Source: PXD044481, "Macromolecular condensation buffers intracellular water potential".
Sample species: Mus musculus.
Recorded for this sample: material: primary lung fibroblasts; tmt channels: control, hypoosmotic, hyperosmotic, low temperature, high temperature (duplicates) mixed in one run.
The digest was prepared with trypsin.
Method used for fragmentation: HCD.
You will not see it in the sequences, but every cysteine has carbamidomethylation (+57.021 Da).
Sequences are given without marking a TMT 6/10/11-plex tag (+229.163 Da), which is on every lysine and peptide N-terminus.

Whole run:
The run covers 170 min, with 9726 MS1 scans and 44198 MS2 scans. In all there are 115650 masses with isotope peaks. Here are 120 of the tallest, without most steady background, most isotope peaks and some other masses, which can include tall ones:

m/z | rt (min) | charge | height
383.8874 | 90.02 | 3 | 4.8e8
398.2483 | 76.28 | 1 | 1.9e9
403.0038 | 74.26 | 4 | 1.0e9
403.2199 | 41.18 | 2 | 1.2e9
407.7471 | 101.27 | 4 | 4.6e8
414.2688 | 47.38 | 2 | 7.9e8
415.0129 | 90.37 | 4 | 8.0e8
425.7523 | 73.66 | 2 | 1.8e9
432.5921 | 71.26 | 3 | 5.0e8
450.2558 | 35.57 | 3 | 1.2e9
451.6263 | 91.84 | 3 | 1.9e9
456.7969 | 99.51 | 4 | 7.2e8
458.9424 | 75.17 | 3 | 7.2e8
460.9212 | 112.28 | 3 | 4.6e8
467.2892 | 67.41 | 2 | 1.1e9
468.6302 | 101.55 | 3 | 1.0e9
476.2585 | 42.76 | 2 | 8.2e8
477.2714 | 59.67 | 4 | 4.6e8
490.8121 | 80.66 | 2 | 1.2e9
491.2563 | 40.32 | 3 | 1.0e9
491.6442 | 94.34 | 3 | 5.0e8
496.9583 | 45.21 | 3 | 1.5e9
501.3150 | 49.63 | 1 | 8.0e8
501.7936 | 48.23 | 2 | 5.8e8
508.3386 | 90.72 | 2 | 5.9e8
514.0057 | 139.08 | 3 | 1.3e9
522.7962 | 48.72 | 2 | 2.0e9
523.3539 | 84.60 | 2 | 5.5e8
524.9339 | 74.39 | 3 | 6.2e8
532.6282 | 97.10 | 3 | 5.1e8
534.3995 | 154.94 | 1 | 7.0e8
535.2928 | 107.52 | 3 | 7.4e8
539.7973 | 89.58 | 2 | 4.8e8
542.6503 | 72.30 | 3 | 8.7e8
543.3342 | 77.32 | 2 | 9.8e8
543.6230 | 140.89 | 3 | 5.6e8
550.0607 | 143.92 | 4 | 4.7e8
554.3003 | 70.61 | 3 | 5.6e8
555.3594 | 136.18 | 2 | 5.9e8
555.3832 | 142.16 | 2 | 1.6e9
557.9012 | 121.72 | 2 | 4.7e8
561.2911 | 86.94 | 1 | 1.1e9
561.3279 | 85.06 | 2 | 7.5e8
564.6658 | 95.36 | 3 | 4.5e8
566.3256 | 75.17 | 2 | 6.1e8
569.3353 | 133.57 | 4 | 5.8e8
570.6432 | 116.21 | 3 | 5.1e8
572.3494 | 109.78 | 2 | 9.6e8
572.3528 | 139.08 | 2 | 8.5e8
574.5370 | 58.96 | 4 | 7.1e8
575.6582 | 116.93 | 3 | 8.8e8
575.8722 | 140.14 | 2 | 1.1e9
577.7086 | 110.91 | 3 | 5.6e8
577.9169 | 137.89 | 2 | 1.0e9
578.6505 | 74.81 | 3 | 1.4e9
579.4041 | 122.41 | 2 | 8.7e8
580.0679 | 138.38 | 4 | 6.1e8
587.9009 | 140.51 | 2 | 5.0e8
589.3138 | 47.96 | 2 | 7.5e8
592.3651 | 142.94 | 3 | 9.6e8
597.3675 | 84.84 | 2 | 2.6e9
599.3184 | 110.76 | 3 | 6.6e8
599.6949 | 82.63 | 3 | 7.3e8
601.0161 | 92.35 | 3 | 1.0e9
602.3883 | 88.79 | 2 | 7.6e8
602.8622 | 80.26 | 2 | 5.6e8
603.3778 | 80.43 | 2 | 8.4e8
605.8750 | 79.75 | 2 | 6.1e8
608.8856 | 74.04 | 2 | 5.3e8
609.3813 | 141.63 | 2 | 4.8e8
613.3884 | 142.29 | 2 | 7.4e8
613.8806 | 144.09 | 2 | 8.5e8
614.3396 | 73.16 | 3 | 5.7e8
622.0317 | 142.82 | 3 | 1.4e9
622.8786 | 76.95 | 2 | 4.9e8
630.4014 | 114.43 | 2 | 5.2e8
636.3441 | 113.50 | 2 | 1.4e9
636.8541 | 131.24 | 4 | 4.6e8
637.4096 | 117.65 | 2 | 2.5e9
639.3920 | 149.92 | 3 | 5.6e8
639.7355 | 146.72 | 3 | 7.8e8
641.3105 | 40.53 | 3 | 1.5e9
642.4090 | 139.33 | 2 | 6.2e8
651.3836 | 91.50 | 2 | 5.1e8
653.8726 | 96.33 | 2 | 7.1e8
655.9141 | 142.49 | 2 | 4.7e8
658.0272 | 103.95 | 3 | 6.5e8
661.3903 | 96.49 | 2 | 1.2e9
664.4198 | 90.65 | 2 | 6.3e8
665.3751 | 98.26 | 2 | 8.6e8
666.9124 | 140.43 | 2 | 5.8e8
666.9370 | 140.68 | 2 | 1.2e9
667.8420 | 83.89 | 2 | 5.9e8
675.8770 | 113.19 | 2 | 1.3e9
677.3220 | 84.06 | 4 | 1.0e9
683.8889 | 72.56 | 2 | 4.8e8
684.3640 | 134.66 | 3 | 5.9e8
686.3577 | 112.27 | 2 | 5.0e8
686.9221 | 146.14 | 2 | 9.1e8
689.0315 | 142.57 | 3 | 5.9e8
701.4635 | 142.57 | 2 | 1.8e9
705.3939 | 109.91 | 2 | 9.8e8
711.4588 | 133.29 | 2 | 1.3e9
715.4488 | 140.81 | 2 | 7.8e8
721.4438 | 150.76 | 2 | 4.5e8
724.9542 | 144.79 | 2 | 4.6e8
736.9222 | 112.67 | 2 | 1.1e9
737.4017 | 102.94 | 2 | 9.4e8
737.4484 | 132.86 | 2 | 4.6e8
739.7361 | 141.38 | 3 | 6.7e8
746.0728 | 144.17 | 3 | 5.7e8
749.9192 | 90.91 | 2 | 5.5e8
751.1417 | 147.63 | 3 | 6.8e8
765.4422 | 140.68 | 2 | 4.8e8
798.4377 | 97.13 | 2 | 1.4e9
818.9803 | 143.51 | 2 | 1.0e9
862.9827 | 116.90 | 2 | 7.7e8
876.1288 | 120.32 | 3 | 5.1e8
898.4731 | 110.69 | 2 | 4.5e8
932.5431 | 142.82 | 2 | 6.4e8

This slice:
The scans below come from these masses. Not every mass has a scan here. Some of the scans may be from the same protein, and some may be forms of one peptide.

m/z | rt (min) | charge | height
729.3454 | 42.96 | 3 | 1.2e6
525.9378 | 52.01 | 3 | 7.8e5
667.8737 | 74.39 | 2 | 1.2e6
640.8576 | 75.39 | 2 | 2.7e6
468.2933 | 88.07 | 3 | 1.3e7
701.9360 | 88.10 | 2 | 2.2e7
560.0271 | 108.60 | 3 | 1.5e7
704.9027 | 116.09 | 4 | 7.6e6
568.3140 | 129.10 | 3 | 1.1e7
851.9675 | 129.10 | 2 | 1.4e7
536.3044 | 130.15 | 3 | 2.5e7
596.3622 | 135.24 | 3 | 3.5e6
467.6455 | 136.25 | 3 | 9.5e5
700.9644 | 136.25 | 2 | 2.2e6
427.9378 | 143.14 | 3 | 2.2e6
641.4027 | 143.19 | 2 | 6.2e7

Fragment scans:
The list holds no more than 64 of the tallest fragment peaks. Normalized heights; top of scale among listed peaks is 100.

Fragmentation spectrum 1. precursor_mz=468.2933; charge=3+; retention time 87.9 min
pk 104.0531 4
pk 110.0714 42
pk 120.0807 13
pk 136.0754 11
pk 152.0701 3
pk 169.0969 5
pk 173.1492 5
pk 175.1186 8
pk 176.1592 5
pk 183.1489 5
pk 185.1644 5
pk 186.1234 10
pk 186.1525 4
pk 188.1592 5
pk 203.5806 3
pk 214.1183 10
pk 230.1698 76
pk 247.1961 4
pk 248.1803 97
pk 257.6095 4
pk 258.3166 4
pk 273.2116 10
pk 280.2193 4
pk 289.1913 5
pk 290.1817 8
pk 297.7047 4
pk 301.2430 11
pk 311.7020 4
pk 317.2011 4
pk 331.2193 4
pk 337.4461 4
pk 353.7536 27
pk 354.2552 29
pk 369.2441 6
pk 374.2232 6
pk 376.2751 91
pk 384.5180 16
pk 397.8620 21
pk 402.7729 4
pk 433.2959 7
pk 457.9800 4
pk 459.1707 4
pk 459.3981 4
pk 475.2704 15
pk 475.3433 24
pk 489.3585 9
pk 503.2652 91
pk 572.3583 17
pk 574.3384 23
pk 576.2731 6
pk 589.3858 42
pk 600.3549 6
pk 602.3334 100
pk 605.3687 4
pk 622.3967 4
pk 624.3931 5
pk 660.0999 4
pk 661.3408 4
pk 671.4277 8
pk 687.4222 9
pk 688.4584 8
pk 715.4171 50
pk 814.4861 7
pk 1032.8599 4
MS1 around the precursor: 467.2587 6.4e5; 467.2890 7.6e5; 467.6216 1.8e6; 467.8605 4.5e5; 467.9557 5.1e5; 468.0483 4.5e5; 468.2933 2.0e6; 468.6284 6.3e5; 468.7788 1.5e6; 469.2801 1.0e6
Explained peaks: 186.1234 -> internal VN-CO; 214.1183 -> internal VN; 230.1698 -> cleaved tag; 317.2011 -> b1; 374.2232 -> b2; 376.2751 -> y1; 475.2704 -> a3; 475.3433 -> y2; 503.2652 -> b3; 572.3583 -> y3-NH3; 574.3384 -> a4; 589.3858 -> y3; 602.3334 -> b4; 671.4277 -> y4-NH3; 687.4222 -> a5; 688.4584 -> y4; 715.4171 -> b5; 814.4861 -> b6
Possible sequences:
#1 SGEVLVNVK (99%)

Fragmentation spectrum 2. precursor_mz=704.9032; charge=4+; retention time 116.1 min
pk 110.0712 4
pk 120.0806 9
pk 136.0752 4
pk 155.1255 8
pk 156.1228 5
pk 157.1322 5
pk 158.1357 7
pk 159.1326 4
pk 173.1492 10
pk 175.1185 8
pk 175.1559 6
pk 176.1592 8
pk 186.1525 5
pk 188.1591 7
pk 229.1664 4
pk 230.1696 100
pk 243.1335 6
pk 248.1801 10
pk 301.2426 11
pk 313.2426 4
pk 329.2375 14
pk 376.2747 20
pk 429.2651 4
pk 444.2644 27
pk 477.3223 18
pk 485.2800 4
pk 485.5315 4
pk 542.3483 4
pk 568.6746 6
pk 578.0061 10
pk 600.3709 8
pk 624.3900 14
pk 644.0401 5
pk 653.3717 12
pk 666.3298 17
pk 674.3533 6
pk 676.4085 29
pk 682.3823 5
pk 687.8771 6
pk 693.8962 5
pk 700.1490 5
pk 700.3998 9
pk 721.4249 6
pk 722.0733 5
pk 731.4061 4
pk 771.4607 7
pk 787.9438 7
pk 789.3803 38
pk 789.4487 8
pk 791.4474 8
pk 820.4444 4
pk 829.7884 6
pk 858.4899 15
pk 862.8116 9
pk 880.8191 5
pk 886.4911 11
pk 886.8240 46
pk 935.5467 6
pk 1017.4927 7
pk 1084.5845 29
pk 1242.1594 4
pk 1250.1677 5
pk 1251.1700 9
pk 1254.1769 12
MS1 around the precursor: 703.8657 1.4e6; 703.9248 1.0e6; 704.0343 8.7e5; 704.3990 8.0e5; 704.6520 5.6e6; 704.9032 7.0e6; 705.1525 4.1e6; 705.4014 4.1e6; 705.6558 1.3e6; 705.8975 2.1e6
Explained peaks: 120.0806 -> immonium F; 230.1696 -> cleaved tag; 301.2426 -> a1; 329.2375 -> b1; 376.2747 -> y1; 444.2644 -> b2; 477.3223 -> y2; 578.0061 -> b9 3+; 600.3709 -> y9 3+; 624.3900 -> y3; 653.3717 -> b11 3+; 674.3533 -> b4; 676.4085 -> y11 3+; 682.3823 -> b12 3+; 687.8771 -> b8 2+; 700.1490 -> parent-H2O 4+; 700.3998 -> parent-NH3 4+; 721.4249 -> y8 2+; 731.4061 -> b13 3+; 771.4607 -> y4; 789.3803 -> b5; 791.4474 -> y14 3+; 829.7884 -> y15 3+; 858.4899 -> y5; 1017.4927 -> b7; 1084.5845 -> y7
Possible sequences:
#1 VDTEDVEKKPESFFTK as its M+1 isotope (99%)

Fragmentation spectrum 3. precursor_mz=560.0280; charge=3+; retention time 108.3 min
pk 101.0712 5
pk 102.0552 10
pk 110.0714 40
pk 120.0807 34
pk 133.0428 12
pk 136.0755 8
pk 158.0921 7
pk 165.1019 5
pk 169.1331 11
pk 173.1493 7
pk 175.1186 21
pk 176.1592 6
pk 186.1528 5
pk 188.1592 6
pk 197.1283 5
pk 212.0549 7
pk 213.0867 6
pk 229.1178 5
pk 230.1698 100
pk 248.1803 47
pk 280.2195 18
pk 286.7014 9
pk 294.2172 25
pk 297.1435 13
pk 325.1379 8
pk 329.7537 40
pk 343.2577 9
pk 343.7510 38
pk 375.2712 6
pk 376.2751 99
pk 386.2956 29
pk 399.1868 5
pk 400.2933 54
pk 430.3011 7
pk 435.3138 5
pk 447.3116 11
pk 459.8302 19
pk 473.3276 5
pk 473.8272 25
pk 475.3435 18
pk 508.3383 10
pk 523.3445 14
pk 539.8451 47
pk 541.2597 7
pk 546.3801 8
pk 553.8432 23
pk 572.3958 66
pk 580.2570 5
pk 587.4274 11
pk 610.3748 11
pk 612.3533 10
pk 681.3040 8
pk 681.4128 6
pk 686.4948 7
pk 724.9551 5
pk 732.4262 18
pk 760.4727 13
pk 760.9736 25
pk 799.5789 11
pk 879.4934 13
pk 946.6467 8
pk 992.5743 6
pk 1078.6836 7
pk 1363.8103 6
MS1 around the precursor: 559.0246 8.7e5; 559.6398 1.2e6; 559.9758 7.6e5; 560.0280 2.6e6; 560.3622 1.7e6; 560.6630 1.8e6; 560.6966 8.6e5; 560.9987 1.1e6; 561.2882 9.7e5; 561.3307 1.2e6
Explained peaks: 120.0807 -> immonium F; 133.0428 -> immonium C(cam); 169.1331 -> internal PV-CO; 197.1283 -> internal PV; 230.1698 -> cleaved tag; 286.7014 -> y3 2+; 294.2172 -> b1 2+; 343.7510 -> b2 2+; 376.2751 -> y1; 400.2933 -> b3 2+; 473.8272 -> b4 2+; 475.3435 -> y2; 553.8432 -> b5 2+; 572.3958 -> y3; 587.4274 -> b1; 686.4948 -> b2; 732.4262 -> y4; 799.5789 -> b3; 879.4934 -> y5; 946.6467 -> b4; 992.5743 -> y6
Possible sequences:
#1 KVLFCPVK (99%)

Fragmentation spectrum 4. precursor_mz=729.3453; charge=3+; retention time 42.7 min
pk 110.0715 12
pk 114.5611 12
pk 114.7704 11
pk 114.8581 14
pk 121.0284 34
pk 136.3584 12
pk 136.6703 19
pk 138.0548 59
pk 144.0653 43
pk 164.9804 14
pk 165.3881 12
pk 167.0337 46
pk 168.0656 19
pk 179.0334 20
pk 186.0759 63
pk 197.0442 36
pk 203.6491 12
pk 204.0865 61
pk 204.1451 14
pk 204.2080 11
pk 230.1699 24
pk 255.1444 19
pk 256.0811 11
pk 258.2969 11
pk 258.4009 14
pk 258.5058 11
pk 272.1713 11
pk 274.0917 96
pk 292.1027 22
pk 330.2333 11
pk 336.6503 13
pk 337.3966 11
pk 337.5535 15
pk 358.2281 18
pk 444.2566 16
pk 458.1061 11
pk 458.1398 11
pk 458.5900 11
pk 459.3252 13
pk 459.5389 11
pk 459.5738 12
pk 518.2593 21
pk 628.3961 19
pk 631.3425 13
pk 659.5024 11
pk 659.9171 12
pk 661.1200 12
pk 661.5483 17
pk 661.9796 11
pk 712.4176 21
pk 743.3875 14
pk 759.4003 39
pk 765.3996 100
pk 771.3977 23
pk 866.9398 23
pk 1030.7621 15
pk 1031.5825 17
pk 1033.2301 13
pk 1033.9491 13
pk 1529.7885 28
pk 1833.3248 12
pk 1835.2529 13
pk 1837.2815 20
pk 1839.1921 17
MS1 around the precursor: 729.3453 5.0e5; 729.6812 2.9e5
Explained peaks: 138.0548 -> oxonium HexNAc fragment; 144.0653 -> oxonium HexNAc fragment; 168.0656 -> oxonium HexNAc-2H2O; 186.0759 -> oxonium HexNAc-H2O; 204.0865 -> oxonium HexNAc; 230.1699 -> cleaved tag; 255.1444 -> y2-NH3; 272.1713 -> y2; 274.0917 -> oxonium NeuAc-H2O; 292.1027 -> oxonium NeuAc; 330.2333 -> a1; 358.2281 -> b1; 444.2566 -> y4; 518.2593 -> b2; 631.3425 -> b3; 759.4003 -> b4; 765.3996 -> Y0 2+; 771.3977 -> y7; 866.9398 -> Y1 2+; 1529.7885 -> Y0
Possible sequences:
#1 QCLQPTEATPR with O-linked sugar of composition HexNAc1Hex1NeuAc1 (+656.228 Da) (unlocalised) (90%)

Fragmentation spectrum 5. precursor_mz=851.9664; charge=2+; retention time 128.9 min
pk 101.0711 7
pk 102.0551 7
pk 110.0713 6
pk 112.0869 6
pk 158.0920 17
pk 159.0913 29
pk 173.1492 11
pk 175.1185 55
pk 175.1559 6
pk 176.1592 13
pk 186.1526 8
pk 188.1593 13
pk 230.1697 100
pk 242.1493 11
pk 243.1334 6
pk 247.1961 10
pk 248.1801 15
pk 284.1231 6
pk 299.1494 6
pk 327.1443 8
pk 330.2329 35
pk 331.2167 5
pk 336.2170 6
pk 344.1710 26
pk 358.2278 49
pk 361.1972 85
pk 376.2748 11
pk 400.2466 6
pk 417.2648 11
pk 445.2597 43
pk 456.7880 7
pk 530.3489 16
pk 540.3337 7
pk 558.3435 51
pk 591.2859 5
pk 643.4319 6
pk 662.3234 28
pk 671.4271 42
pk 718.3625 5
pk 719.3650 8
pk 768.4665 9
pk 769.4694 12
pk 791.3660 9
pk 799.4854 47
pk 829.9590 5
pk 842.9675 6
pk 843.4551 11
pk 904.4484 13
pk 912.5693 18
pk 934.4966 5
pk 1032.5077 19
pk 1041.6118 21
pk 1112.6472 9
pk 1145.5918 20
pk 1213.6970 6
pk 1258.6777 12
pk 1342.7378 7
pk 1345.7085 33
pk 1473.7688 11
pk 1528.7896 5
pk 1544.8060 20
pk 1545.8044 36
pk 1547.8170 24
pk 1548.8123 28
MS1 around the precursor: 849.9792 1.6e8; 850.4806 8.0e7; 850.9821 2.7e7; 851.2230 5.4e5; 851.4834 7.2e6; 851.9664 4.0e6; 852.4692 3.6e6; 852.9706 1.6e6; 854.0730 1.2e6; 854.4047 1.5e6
Explained peaks: 101.0711 -> immonium Q; 102.0551 -> immonium E; 112.0869 -> immonium R-NH3; 158.0920 -> y1-NH3; 159.0913 -> immonium W; 175.1185 -> y1; 230.1697 -> cleaved tag; 242.1493 -> internal IQ; 243.1334 -> internal LE; 330.2329 -> a1; 344.1710 -> y2-NH3; 358.2278 -> b1; 361.1972 -> y2; 417.2648 -> a2; 445.2597 -> b2; 530.3489 -> a3; 540.3337 -> b3-H2O; 558.3435 -> b3; 591.2859 -> y4; 643.4319 -> a4; 662.3234 -> y5; 671.4271 -> b4; 791.3660 -> y6; 799.4854 -> b5; 842.9675 -> parent-H2O 2+; 843.4551 -> parent-NH3 2+; 904.4484 -> y7; 912.5693 -> b6; 1032.5077 -> y8; 1041.6118 -> b7; 1112.6472 -> b8; 1145.5918 -> y9; 1213.6970 -> b9; 1258.6777 -> y10; 1342.7378 -> b10; 1345.7085 -> y11
Possible sequences:
#1 QSLIQLEATEWR (99%)

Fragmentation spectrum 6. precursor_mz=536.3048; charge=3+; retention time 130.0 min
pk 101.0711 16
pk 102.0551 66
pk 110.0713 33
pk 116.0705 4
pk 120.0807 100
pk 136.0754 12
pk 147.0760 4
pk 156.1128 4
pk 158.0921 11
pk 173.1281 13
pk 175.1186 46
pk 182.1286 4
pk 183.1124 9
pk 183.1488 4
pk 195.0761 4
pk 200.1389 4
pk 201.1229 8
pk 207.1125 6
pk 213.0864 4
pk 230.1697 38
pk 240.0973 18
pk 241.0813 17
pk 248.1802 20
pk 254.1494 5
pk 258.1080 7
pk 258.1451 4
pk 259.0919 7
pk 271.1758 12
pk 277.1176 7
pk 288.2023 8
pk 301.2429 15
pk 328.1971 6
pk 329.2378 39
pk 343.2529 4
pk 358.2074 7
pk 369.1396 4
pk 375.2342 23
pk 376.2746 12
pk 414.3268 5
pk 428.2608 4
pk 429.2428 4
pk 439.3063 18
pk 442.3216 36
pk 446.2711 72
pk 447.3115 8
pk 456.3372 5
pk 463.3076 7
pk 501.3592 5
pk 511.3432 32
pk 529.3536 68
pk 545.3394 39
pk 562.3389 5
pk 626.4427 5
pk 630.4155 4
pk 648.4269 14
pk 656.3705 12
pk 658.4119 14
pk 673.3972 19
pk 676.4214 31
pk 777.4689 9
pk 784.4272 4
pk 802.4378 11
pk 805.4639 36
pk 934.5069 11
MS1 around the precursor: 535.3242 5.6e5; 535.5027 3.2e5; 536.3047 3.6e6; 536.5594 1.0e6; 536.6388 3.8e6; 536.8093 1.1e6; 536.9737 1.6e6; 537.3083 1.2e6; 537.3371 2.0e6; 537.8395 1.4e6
Explained peaks: 101.0711 -> immonium Q; 102.0551 -> immonium E; 120.0807 -> immonium F; 158.0921 -> y1-NH3; 173.1281 -> internal IS-CO; 175.1186 -> y1; 183.1124 -> internal IS-H2O; 201.1229 -> internal IS; 230.1697 -> cleaved tag; 240.0973 -> internal EQ-H2O; 241.0813 -> internal EE-H2O; 258.1080 -> internal EQ; 258.1451 -> internal VAS; 259.0919 -> internal EE; 271.1758 -> y2-NH3; 277.1176 -> internal FE; 288.2023 -> y2; 301.2429 -> a1; 328.1971 -> y6-H2O 2+; 329.2378 -> b1; 358.2074 -> y3-NH3; 375.2342 -> y3; 414.3268 -> a2; 428.2608 -> y4-H2O; 429.2428 -> y4-NH3; 442.3216 -> b2; 446.2711 -> y4; 501.3592 -> a3; 511.3432 -> b3-H2O; 529.3536 -> b3; 545.3394 -> y5; 648.4269 -> a4; 656.3705 -> y6-NH3; 658.4119 -> b4-H2O; 673.3972 -> y6; 676.4214 -> b4; 777.4689 -> a5; 784.4272 -> y7-H2O; 802.4378 -> y7; 805.4639 -> b5; 934.5069 -> b6
Possible sequences:
#1 VISFEEQVASIR (99%)

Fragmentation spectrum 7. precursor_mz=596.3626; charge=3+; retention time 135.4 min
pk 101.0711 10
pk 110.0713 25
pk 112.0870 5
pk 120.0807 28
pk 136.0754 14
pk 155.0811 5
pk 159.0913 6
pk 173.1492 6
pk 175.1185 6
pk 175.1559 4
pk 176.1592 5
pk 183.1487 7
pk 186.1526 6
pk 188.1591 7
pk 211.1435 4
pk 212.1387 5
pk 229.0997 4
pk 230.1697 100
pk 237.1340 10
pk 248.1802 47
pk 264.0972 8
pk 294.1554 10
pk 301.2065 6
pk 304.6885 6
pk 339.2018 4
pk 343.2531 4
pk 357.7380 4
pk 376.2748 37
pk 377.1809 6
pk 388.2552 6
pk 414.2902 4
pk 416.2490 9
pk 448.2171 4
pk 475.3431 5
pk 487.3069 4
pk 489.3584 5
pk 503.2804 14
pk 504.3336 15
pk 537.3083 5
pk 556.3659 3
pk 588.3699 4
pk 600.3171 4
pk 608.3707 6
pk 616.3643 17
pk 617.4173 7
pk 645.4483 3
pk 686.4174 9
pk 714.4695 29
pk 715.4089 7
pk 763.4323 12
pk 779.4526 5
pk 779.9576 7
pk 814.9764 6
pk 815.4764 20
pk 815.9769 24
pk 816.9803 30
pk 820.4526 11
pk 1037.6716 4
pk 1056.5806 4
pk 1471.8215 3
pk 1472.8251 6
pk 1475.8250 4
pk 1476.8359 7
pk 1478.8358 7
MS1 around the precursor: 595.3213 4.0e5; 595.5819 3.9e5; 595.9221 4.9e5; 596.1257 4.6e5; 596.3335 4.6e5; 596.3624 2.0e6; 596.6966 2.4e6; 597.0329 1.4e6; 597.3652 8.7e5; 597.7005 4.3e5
Explained peaks: 101.0711 -> immonium Q; 112.0870 -> immonium R-NH3; 120.0807 -> immonium F; 159.0913 -> immonium W; 230.1697 -> cleaved tag; 339.2018 -> internal PLQ; 357.7380 -> y4 2+; 376.2748 -> y1; 388.2552 -> a1; 416.2490 -> b1; 487.3069 -> y2-NH3; 503.2804 -> b2; 504.3336 -> y2; 537.3083 -> b7 2+; 588.3699 -> a3; 616.3643 -> b3; 617.4173 -> y3; 686.4174 -> y10 2+; 714.4695 -> y4; 763.4323 -> b4; 820.4526 -> b5; 1056.5806 -> b7-NH3
Possible sequences:
#1 WSLFGPRPLQK (99%)

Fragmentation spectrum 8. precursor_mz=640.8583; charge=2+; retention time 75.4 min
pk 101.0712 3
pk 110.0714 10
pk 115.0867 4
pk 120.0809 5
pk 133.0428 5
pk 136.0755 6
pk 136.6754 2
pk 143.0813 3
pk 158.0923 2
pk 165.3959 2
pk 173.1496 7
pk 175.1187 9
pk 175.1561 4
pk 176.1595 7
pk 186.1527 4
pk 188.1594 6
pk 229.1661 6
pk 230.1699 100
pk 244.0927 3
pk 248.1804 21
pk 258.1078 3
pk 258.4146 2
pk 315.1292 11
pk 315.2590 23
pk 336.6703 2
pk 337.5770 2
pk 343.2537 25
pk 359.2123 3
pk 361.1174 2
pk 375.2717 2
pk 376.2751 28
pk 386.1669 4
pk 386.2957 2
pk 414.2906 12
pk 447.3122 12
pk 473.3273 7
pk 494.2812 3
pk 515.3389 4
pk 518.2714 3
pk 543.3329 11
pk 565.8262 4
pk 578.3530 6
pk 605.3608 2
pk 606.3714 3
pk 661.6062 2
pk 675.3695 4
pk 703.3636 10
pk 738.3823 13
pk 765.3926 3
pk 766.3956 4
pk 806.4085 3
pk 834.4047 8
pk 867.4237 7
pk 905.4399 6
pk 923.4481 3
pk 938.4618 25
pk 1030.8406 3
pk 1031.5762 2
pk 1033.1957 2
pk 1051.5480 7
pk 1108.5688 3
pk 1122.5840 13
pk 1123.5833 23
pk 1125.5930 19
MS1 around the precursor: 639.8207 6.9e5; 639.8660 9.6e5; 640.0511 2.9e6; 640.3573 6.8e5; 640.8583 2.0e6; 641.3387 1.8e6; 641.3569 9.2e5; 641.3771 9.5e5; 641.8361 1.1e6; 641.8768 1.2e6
Explained peaks: 133.0428 -> immonium C(cam); 230.1699 -> cleaved tag; 315.2590 -> a1; 343.2537 -> b1; 361.1174 -> internal AEC; 376.2751 -> y1; 386.2957 -> a2; 414.2906 -> b2; 447.3122 -> y2; 515.3389 -> a3; 543.3329 -> b3; 578.3530 -> y3; 675.3695 -> a4; 703.3636 -> b4; 738.3823 -> y4; 806.4085 -> a5; 834.4047 -> b5; 867.4237 -> y5; 905.4399 -> b6; 938.4618 -> y6
Possible sequences:
#1 IAECMAK (99%)

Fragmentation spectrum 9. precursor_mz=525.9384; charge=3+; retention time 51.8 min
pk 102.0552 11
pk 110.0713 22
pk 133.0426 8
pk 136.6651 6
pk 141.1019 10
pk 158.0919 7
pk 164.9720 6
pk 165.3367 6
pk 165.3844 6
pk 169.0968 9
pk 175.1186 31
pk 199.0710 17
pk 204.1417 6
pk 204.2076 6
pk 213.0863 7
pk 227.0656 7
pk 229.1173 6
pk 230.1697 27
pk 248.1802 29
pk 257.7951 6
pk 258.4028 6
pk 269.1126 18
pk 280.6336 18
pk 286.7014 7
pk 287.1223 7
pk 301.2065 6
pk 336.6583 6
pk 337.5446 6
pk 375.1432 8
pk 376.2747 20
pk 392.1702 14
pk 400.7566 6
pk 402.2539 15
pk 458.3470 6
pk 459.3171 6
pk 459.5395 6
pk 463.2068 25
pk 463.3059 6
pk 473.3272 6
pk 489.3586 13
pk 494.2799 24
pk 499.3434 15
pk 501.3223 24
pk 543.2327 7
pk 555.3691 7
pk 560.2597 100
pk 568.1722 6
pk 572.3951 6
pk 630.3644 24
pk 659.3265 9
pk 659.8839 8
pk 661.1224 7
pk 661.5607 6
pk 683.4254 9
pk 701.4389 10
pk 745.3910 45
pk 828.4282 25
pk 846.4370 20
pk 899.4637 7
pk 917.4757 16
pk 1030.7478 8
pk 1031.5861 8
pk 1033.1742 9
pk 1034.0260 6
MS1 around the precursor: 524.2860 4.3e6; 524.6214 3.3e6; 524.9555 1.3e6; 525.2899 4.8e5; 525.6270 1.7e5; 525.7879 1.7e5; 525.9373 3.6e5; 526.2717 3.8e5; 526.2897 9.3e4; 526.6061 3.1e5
Explained peaks: 102.0552 -> immonium E; 133.0426 -> immonium C(cam); 141.1019 -> internal PA-CO; 158.0919 -> y1-NH3; 169.0968 -> internal PA; 175.1186 -> y1; 229.1173 -> internal VE; 230.1697 -> cleaved tag; 280.6336 -> y5 2+; 301.2065 -> b1; 375.1432 -> y3-NH3; 392.1702 -> y3; 402.2539 -> b2; 463.2068 -> y4; 473.3272 -> a3; 501.3223 -> b3; 543.2327 -> y5-NH3; 560.2597 -> y5; 630.3644 -> b4; 659.3265 -> y6; 745.3910 -> b5; 828.4282 -> b6-H2O; 846.4370 -> b6; 899.4637 -> b7-H2O; 917.4757 -> b7
Possible sequences:
#1 ATVEDTAVPAGCR (99%)

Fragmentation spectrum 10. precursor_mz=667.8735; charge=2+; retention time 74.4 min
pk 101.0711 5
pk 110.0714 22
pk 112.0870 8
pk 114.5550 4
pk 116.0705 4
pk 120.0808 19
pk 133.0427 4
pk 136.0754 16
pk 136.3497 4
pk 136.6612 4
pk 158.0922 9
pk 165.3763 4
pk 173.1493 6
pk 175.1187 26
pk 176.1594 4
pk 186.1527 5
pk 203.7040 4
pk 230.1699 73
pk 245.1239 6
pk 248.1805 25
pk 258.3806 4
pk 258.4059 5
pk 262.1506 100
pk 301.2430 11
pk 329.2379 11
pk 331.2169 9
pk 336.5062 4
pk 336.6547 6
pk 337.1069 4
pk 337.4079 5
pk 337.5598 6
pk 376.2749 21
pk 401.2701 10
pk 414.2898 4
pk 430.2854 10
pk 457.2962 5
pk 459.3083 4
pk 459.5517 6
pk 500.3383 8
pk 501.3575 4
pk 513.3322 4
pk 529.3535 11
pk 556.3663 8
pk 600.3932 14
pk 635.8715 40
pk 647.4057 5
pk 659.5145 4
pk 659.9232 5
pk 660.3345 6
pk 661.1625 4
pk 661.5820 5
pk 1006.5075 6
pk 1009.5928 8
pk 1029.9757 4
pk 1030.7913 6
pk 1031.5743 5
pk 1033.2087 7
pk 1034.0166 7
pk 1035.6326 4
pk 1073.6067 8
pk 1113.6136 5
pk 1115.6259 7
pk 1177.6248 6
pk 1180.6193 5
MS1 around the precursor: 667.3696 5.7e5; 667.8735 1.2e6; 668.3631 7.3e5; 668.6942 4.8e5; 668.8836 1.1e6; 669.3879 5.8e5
Explained peaks: 112.0870 -> immonium R-NH3; 158.0922 -> y1-NH3; 175.1187 -> y1; 230.1699 -> cleaved tag; 245.1239 -> y2-NH3; 262.1506 -> y2; 301.2430 -> a1; 329.2379 -> b1; 457.2962 -> b3; 556.3663 -> b4; 1006.5075 -> y10; 1073.6067 -> b9
Possible sequences:
#1 VAGVLTSTDSR (70%)
#2 TVVAPM[Oxidation]LDSR as its M+1 isotope (5%)
Different peptides fit this precursor.

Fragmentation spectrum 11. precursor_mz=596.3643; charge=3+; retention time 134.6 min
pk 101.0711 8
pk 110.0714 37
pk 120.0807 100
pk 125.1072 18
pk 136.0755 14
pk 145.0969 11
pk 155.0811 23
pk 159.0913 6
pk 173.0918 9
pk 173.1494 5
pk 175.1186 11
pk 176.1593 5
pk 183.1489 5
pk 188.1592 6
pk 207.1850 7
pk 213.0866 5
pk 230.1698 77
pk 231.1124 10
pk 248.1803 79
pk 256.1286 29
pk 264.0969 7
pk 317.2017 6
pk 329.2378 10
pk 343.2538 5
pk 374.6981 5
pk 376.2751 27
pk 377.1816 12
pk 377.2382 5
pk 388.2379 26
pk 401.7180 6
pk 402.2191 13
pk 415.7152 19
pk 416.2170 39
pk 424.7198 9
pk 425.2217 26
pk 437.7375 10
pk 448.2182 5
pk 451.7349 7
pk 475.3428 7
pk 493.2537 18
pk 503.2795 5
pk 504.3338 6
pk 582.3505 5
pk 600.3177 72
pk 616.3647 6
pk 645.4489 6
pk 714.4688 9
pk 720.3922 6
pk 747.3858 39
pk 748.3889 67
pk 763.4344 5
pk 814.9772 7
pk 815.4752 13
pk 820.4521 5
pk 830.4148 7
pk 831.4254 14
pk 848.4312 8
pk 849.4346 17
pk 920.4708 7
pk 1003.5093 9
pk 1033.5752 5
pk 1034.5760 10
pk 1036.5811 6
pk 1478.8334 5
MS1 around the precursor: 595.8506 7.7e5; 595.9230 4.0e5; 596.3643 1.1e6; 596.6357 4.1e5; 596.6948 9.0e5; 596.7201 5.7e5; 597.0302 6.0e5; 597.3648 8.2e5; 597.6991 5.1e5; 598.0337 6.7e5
Same precursor as scan 7. Recurring here: that scan's b2, b3, b4, b5, y1, y2 and y4.
Explained peaks: 101.0711 -> immonium Q; 120.0807 -> immonium F; 159.0913 -> immonium W; 230.1698 -> cleaved tag; 376.2751 -> y1; 503.2795 -> b2; 504.3338 -> y2; 616.3647 -> b3; 714.4688 -> y4; 763.4344 -> b4; 820.4521 -> b5
Possible sequences:
#1 WSLFGPRPLQK (99%)

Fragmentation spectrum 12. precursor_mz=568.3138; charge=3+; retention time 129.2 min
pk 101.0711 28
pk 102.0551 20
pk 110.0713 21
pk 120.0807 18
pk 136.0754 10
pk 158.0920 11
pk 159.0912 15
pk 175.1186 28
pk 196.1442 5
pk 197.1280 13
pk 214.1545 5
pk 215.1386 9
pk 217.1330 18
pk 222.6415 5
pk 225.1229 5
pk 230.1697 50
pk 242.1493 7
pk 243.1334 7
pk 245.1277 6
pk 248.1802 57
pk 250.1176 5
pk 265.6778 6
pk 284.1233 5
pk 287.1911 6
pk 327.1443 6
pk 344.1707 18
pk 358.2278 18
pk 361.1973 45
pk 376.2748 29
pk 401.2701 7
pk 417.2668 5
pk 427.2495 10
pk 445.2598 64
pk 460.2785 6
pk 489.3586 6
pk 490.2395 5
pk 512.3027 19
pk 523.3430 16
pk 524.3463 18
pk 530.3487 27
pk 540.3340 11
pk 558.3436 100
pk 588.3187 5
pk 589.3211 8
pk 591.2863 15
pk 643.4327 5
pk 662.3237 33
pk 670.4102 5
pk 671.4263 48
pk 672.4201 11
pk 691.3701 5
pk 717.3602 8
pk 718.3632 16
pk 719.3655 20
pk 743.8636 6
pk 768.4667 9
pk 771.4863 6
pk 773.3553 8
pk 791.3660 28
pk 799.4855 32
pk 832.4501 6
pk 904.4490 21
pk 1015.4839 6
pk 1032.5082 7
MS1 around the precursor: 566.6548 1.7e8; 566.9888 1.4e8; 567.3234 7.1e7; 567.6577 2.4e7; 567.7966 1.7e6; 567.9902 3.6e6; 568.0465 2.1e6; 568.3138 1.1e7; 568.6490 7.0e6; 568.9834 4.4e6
Same neutral mass as scan 5, at another charge and at about the same time. Shared peaks include scan 5's b5, y1, y2, y4, y5, y6, y7 and y8.
Explained peaks: 101.0711 -> immonium Q; 102.0551 -> immonium E; 158.0920 -> y1-NH3; 159.0912 -> immonium W; 175.1186 -> y1; 214.1545 -> internal IQ-CO; 215.1386 -> internal LE-CO; 225.1229 -> internal LE-H2O; 230.1697 -> cleaved tag; 242.1493 -> internal IQ; 243.1334 -> internal LE; 344.1707 -> y2-NH3; 358.2278 -> b1; 361.1973 -> y2; 417.2668 -> a2; 427.2495 -> b2-H2O; 445.2598 -> b2; 490.2395 -> y3; 530.3487 -> a3; 540.3340 -> b3-H2O; 558.3436 -> b3; 591.2863 -> y4; 643.4327 -> a4; 662.3237 -> y5; 671.4263 -> b4; 771.4863 -> a5; 773.3553 -> y6-H2O; 791.3660 -> y6; 799.4855 -> b5; 904.4490 -> y7; 1015.4839 -> y8-NH3; 1032.5082 -> y8
Possible sequences:
#1 QSLIQLEATEWR (99%)

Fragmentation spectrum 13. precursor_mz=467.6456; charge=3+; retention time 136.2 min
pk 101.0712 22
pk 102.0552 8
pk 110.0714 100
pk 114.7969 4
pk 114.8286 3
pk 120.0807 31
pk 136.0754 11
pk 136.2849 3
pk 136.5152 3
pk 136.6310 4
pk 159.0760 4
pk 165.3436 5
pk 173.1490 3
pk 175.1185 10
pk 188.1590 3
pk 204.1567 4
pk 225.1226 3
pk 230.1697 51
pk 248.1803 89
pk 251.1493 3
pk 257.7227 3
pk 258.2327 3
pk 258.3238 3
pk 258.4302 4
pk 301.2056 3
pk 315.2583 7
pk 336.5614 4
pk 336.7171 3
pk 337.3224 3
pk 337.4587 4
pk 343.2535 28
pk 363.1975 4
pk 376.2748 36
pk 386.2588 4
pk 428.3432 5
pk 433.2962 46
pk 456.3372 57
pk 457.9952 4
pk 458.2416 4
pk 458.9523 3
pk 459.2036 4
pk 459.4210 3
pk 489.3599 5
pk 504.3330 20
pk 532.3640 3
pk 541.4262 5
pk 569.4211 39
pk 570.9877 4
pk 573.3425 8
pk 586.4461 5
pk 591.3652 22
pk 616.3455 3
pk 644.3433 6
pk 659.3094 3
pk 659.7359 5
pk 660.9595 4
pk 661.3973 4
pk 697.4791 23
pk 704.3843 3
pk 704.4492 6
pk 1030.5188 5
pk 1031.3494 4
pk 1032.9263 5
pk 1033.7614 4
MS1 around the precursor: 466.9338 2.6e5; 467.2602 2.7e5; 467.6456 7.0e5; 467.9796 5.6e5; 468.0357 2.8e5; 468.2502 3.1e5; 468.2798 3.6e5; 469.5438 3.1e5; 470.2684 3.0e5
Explained peaks: 101.0712 -> immonium Q; 230.1697 -> cleaved tag; 315.2583 -> a1; 343.2535 -> b1; 376.2748 -> y1; 428.3432 -> a2; 433.2962 -> y2; 456.3372 -> b2; 504.3330 -> y3; 541.4262 -> a3; 569.4211 -> b3; 591.3652 -> y4; 697.4791 -> b4; 704.4492 -> y5
Possible sequences:
#1 LLIQLSAGK (99%)

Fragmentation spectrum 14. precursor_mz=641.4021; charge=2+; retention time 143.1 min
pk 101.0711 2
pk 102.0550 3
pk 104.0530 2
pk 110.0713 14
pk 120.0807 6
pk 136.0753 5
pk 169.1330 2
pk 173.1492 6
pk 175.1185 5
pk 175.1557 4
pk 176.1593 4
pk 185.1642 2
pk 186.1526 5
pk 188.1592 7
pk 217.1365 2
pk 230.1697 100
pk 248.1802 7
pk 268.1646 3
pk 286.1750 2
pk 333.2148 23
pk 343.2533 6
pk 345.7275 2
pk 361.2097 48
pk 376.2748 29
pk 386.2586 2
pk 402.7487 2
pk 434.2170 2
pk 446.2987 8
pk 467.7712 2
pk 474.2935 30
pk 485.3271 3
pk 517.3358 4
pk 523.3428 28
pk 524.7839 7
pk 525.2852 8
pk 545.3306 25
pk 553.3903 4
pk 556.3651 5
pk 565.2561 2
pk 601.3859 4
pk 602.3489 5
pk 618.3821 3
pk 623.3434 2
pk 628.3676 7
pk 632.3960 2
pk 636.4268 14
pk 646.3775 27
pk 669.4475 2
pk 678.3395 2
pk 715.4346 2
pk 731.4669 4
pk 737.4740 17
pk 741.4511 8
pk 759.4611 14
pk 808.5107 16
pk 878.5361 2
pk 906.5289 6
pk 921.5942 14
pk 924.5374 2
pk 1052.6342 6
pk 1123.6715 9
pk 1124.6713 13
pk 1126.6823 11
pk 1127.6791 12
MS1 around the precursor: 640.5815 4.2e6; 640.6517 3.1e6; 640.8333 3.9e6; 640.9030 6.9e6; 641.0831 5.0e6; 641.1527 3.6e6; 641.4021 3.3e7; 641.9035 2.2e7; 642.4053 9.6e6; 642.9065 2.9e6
Explained peaks: 104.0530 -> immonium M; 120.0807 -> immonium F; 230.1697 -> cleaved tag; 268.1646 -> internal LAT-H2O; 286.1750 -> internal LAT; 333.2148 -> a1; 361.2097 -> b1; 376.2748 -> y1; 446.2987 -> a2; 474.2935 -> b2; 517.3358 -> a3; 523.3428 -> y2; 545.3306 -> b3; 618.3821 -> a4; 628.3676 -> b4-H2O; 632.3960 -> parent-H2O 2+; 636.4268 -> y3; 646.3775 -> b4; 731.4669 -> a5; 737.4740 -> y4; 741.4511 -> b5-H2O; 759.4611 -> b5; 808.5107 -> y5; 878.5361 -> a6; 906.5289 -> b6; 921.5942 -> y6
Possible sequences:
#1 MLATLFK (99%)

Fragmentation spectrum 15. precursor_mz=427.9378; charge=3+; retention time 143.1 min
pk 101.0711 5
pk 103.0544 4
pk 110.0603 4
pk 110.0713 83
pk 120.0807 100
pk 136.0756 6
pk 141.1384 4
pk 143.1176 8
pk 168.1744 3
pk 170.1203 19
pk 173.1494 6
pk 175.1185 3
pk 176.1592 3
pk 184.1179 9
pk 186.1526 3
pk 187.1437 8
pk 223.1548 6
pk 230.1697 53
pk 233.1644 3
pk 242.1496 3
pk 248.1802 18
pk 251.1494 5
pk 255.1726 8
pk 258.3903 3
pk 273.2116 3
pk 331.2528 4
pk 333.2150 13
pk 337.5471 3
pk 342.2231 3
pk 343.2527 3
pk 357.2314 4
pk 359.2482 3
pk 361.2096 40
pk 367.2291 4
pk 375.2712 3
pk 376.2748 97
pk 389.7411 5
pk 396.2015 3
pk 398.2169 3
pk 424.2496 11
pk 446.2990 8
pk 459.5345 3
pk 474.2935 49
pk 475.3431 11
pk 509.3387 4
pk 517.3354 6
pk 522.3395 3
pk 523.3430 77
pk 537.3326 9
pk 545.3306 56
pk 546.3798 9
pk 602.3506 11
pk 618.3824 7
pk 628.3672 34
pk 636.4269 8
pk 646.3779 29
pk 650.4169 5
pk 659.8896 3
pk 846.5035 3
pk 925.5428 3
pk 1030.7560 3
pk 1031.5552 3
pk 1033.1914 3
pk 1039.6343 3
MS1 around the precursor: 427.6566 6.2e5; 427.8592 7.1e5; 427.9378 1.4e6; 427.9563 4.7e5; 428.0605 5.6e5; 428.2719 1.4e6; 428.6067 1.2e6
The same neutral mass as scan 14, in a different charge state and at about the same time. Recurring here: that scan's b1, b2, b3, b4, y1, y2 and y3.
Explained peaks: 120.0807 -> immonium F; 230.1697 -> cleaved tag; 333.2150 -> a1; 359.2482 -> y1-NH3; 361.2096 -> b1; 376.2748 -> y1; 446.2990 -> a2; 474.2935 -> b2; 517.3354 -> a3; 523.3430 -> y2; 545.3306 -> b3; 618.3824 -> a4; 628.3672 -> b4-H2O; 636.4269 -> y3; 646.3779 -> b4
Possible sequences:
#1 MLATLFK (99%)
Probably co-isolated: HGILQFLHIYHAVK (5+), giving 424.2496 -> b2; 475.3431 -> y2; 537.3326 -> b3; 546.3798 -> y3; 650.4169 -> b4; 846.5035 -> y5; 925.5428 -> b6

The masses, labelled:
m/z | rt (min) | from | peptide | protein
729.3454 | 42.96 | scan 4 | QCLQPTEATPR and O-linked sugar of composition HexNAc1Hex1NeuAc1 (+656.228 Da), position not fixed by the fragments | Nagpa
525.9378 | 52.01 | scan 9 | ATVEDTAVPAGCR | Nagpa
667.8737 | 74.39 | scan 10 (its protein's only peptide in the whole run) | VAGVLTSTDSR (uncertain) | Tll1, if the peptide is right (rests on one peptide)
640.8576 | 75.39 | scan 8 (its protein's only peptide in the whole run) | IAECMAK | Gadd45gip1 (rests on one peptide)
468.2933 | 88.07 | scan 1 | SGEVLVNVK | Eif3i
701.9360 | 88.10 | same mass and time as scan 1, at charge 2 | SGEVLVNVK | Eif3i
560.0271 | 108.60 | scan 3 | KVLFCPVK | Sae1
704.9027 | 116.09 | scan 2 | VDTEDVEKKPESFFTK as its M+1 isotope | Sae1
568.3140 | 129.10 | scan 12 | QSLIQLEATEWR | Ppp1r18
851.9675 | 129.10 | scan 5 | QSLIQLEATEWR | Ppp1r18
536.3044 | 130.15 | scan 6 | VISFEEQVASIR | Cops4
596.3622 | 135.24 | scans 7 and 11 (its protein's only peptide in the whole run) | WSLFGPRPLQK | P33monox (rests on one peptide)
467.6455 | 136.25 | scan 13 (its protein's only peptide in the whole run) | LLIQLSAGK | Trappc6b (rests on one peptide)
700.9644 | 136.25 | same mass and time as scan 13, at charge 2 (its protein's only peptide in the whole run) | LLIQLSAGK | Trappc6b (rests on one peptide)
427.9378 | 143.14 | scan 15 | MLATLFK | Cops4
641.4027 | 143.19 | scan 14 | MLATLFK | Cops4

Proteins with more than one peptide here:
- Scans 2 and 3: 2 peptides of SUMO-activating enzyme subunit 1 (Sae1, Q9R1T2). These scans cover residues 114-129 and 214-221 of its 350 residues.
- Scans 4 and 9: 2 peptides of N-acetylglucosamine-1-phosphodiester alpha-N-acetylglucosaminidase (Nagpa, Q8BJ48). These scans cover residues 122-134 and 429-439 of its 517 residues.
- Scans 6, 14 and 15: 2 peptides of COP9 signalosome complex subunit 4 (Cops4, O88544). These scans cover residues 96-107 and 245-251 of its 406 residues.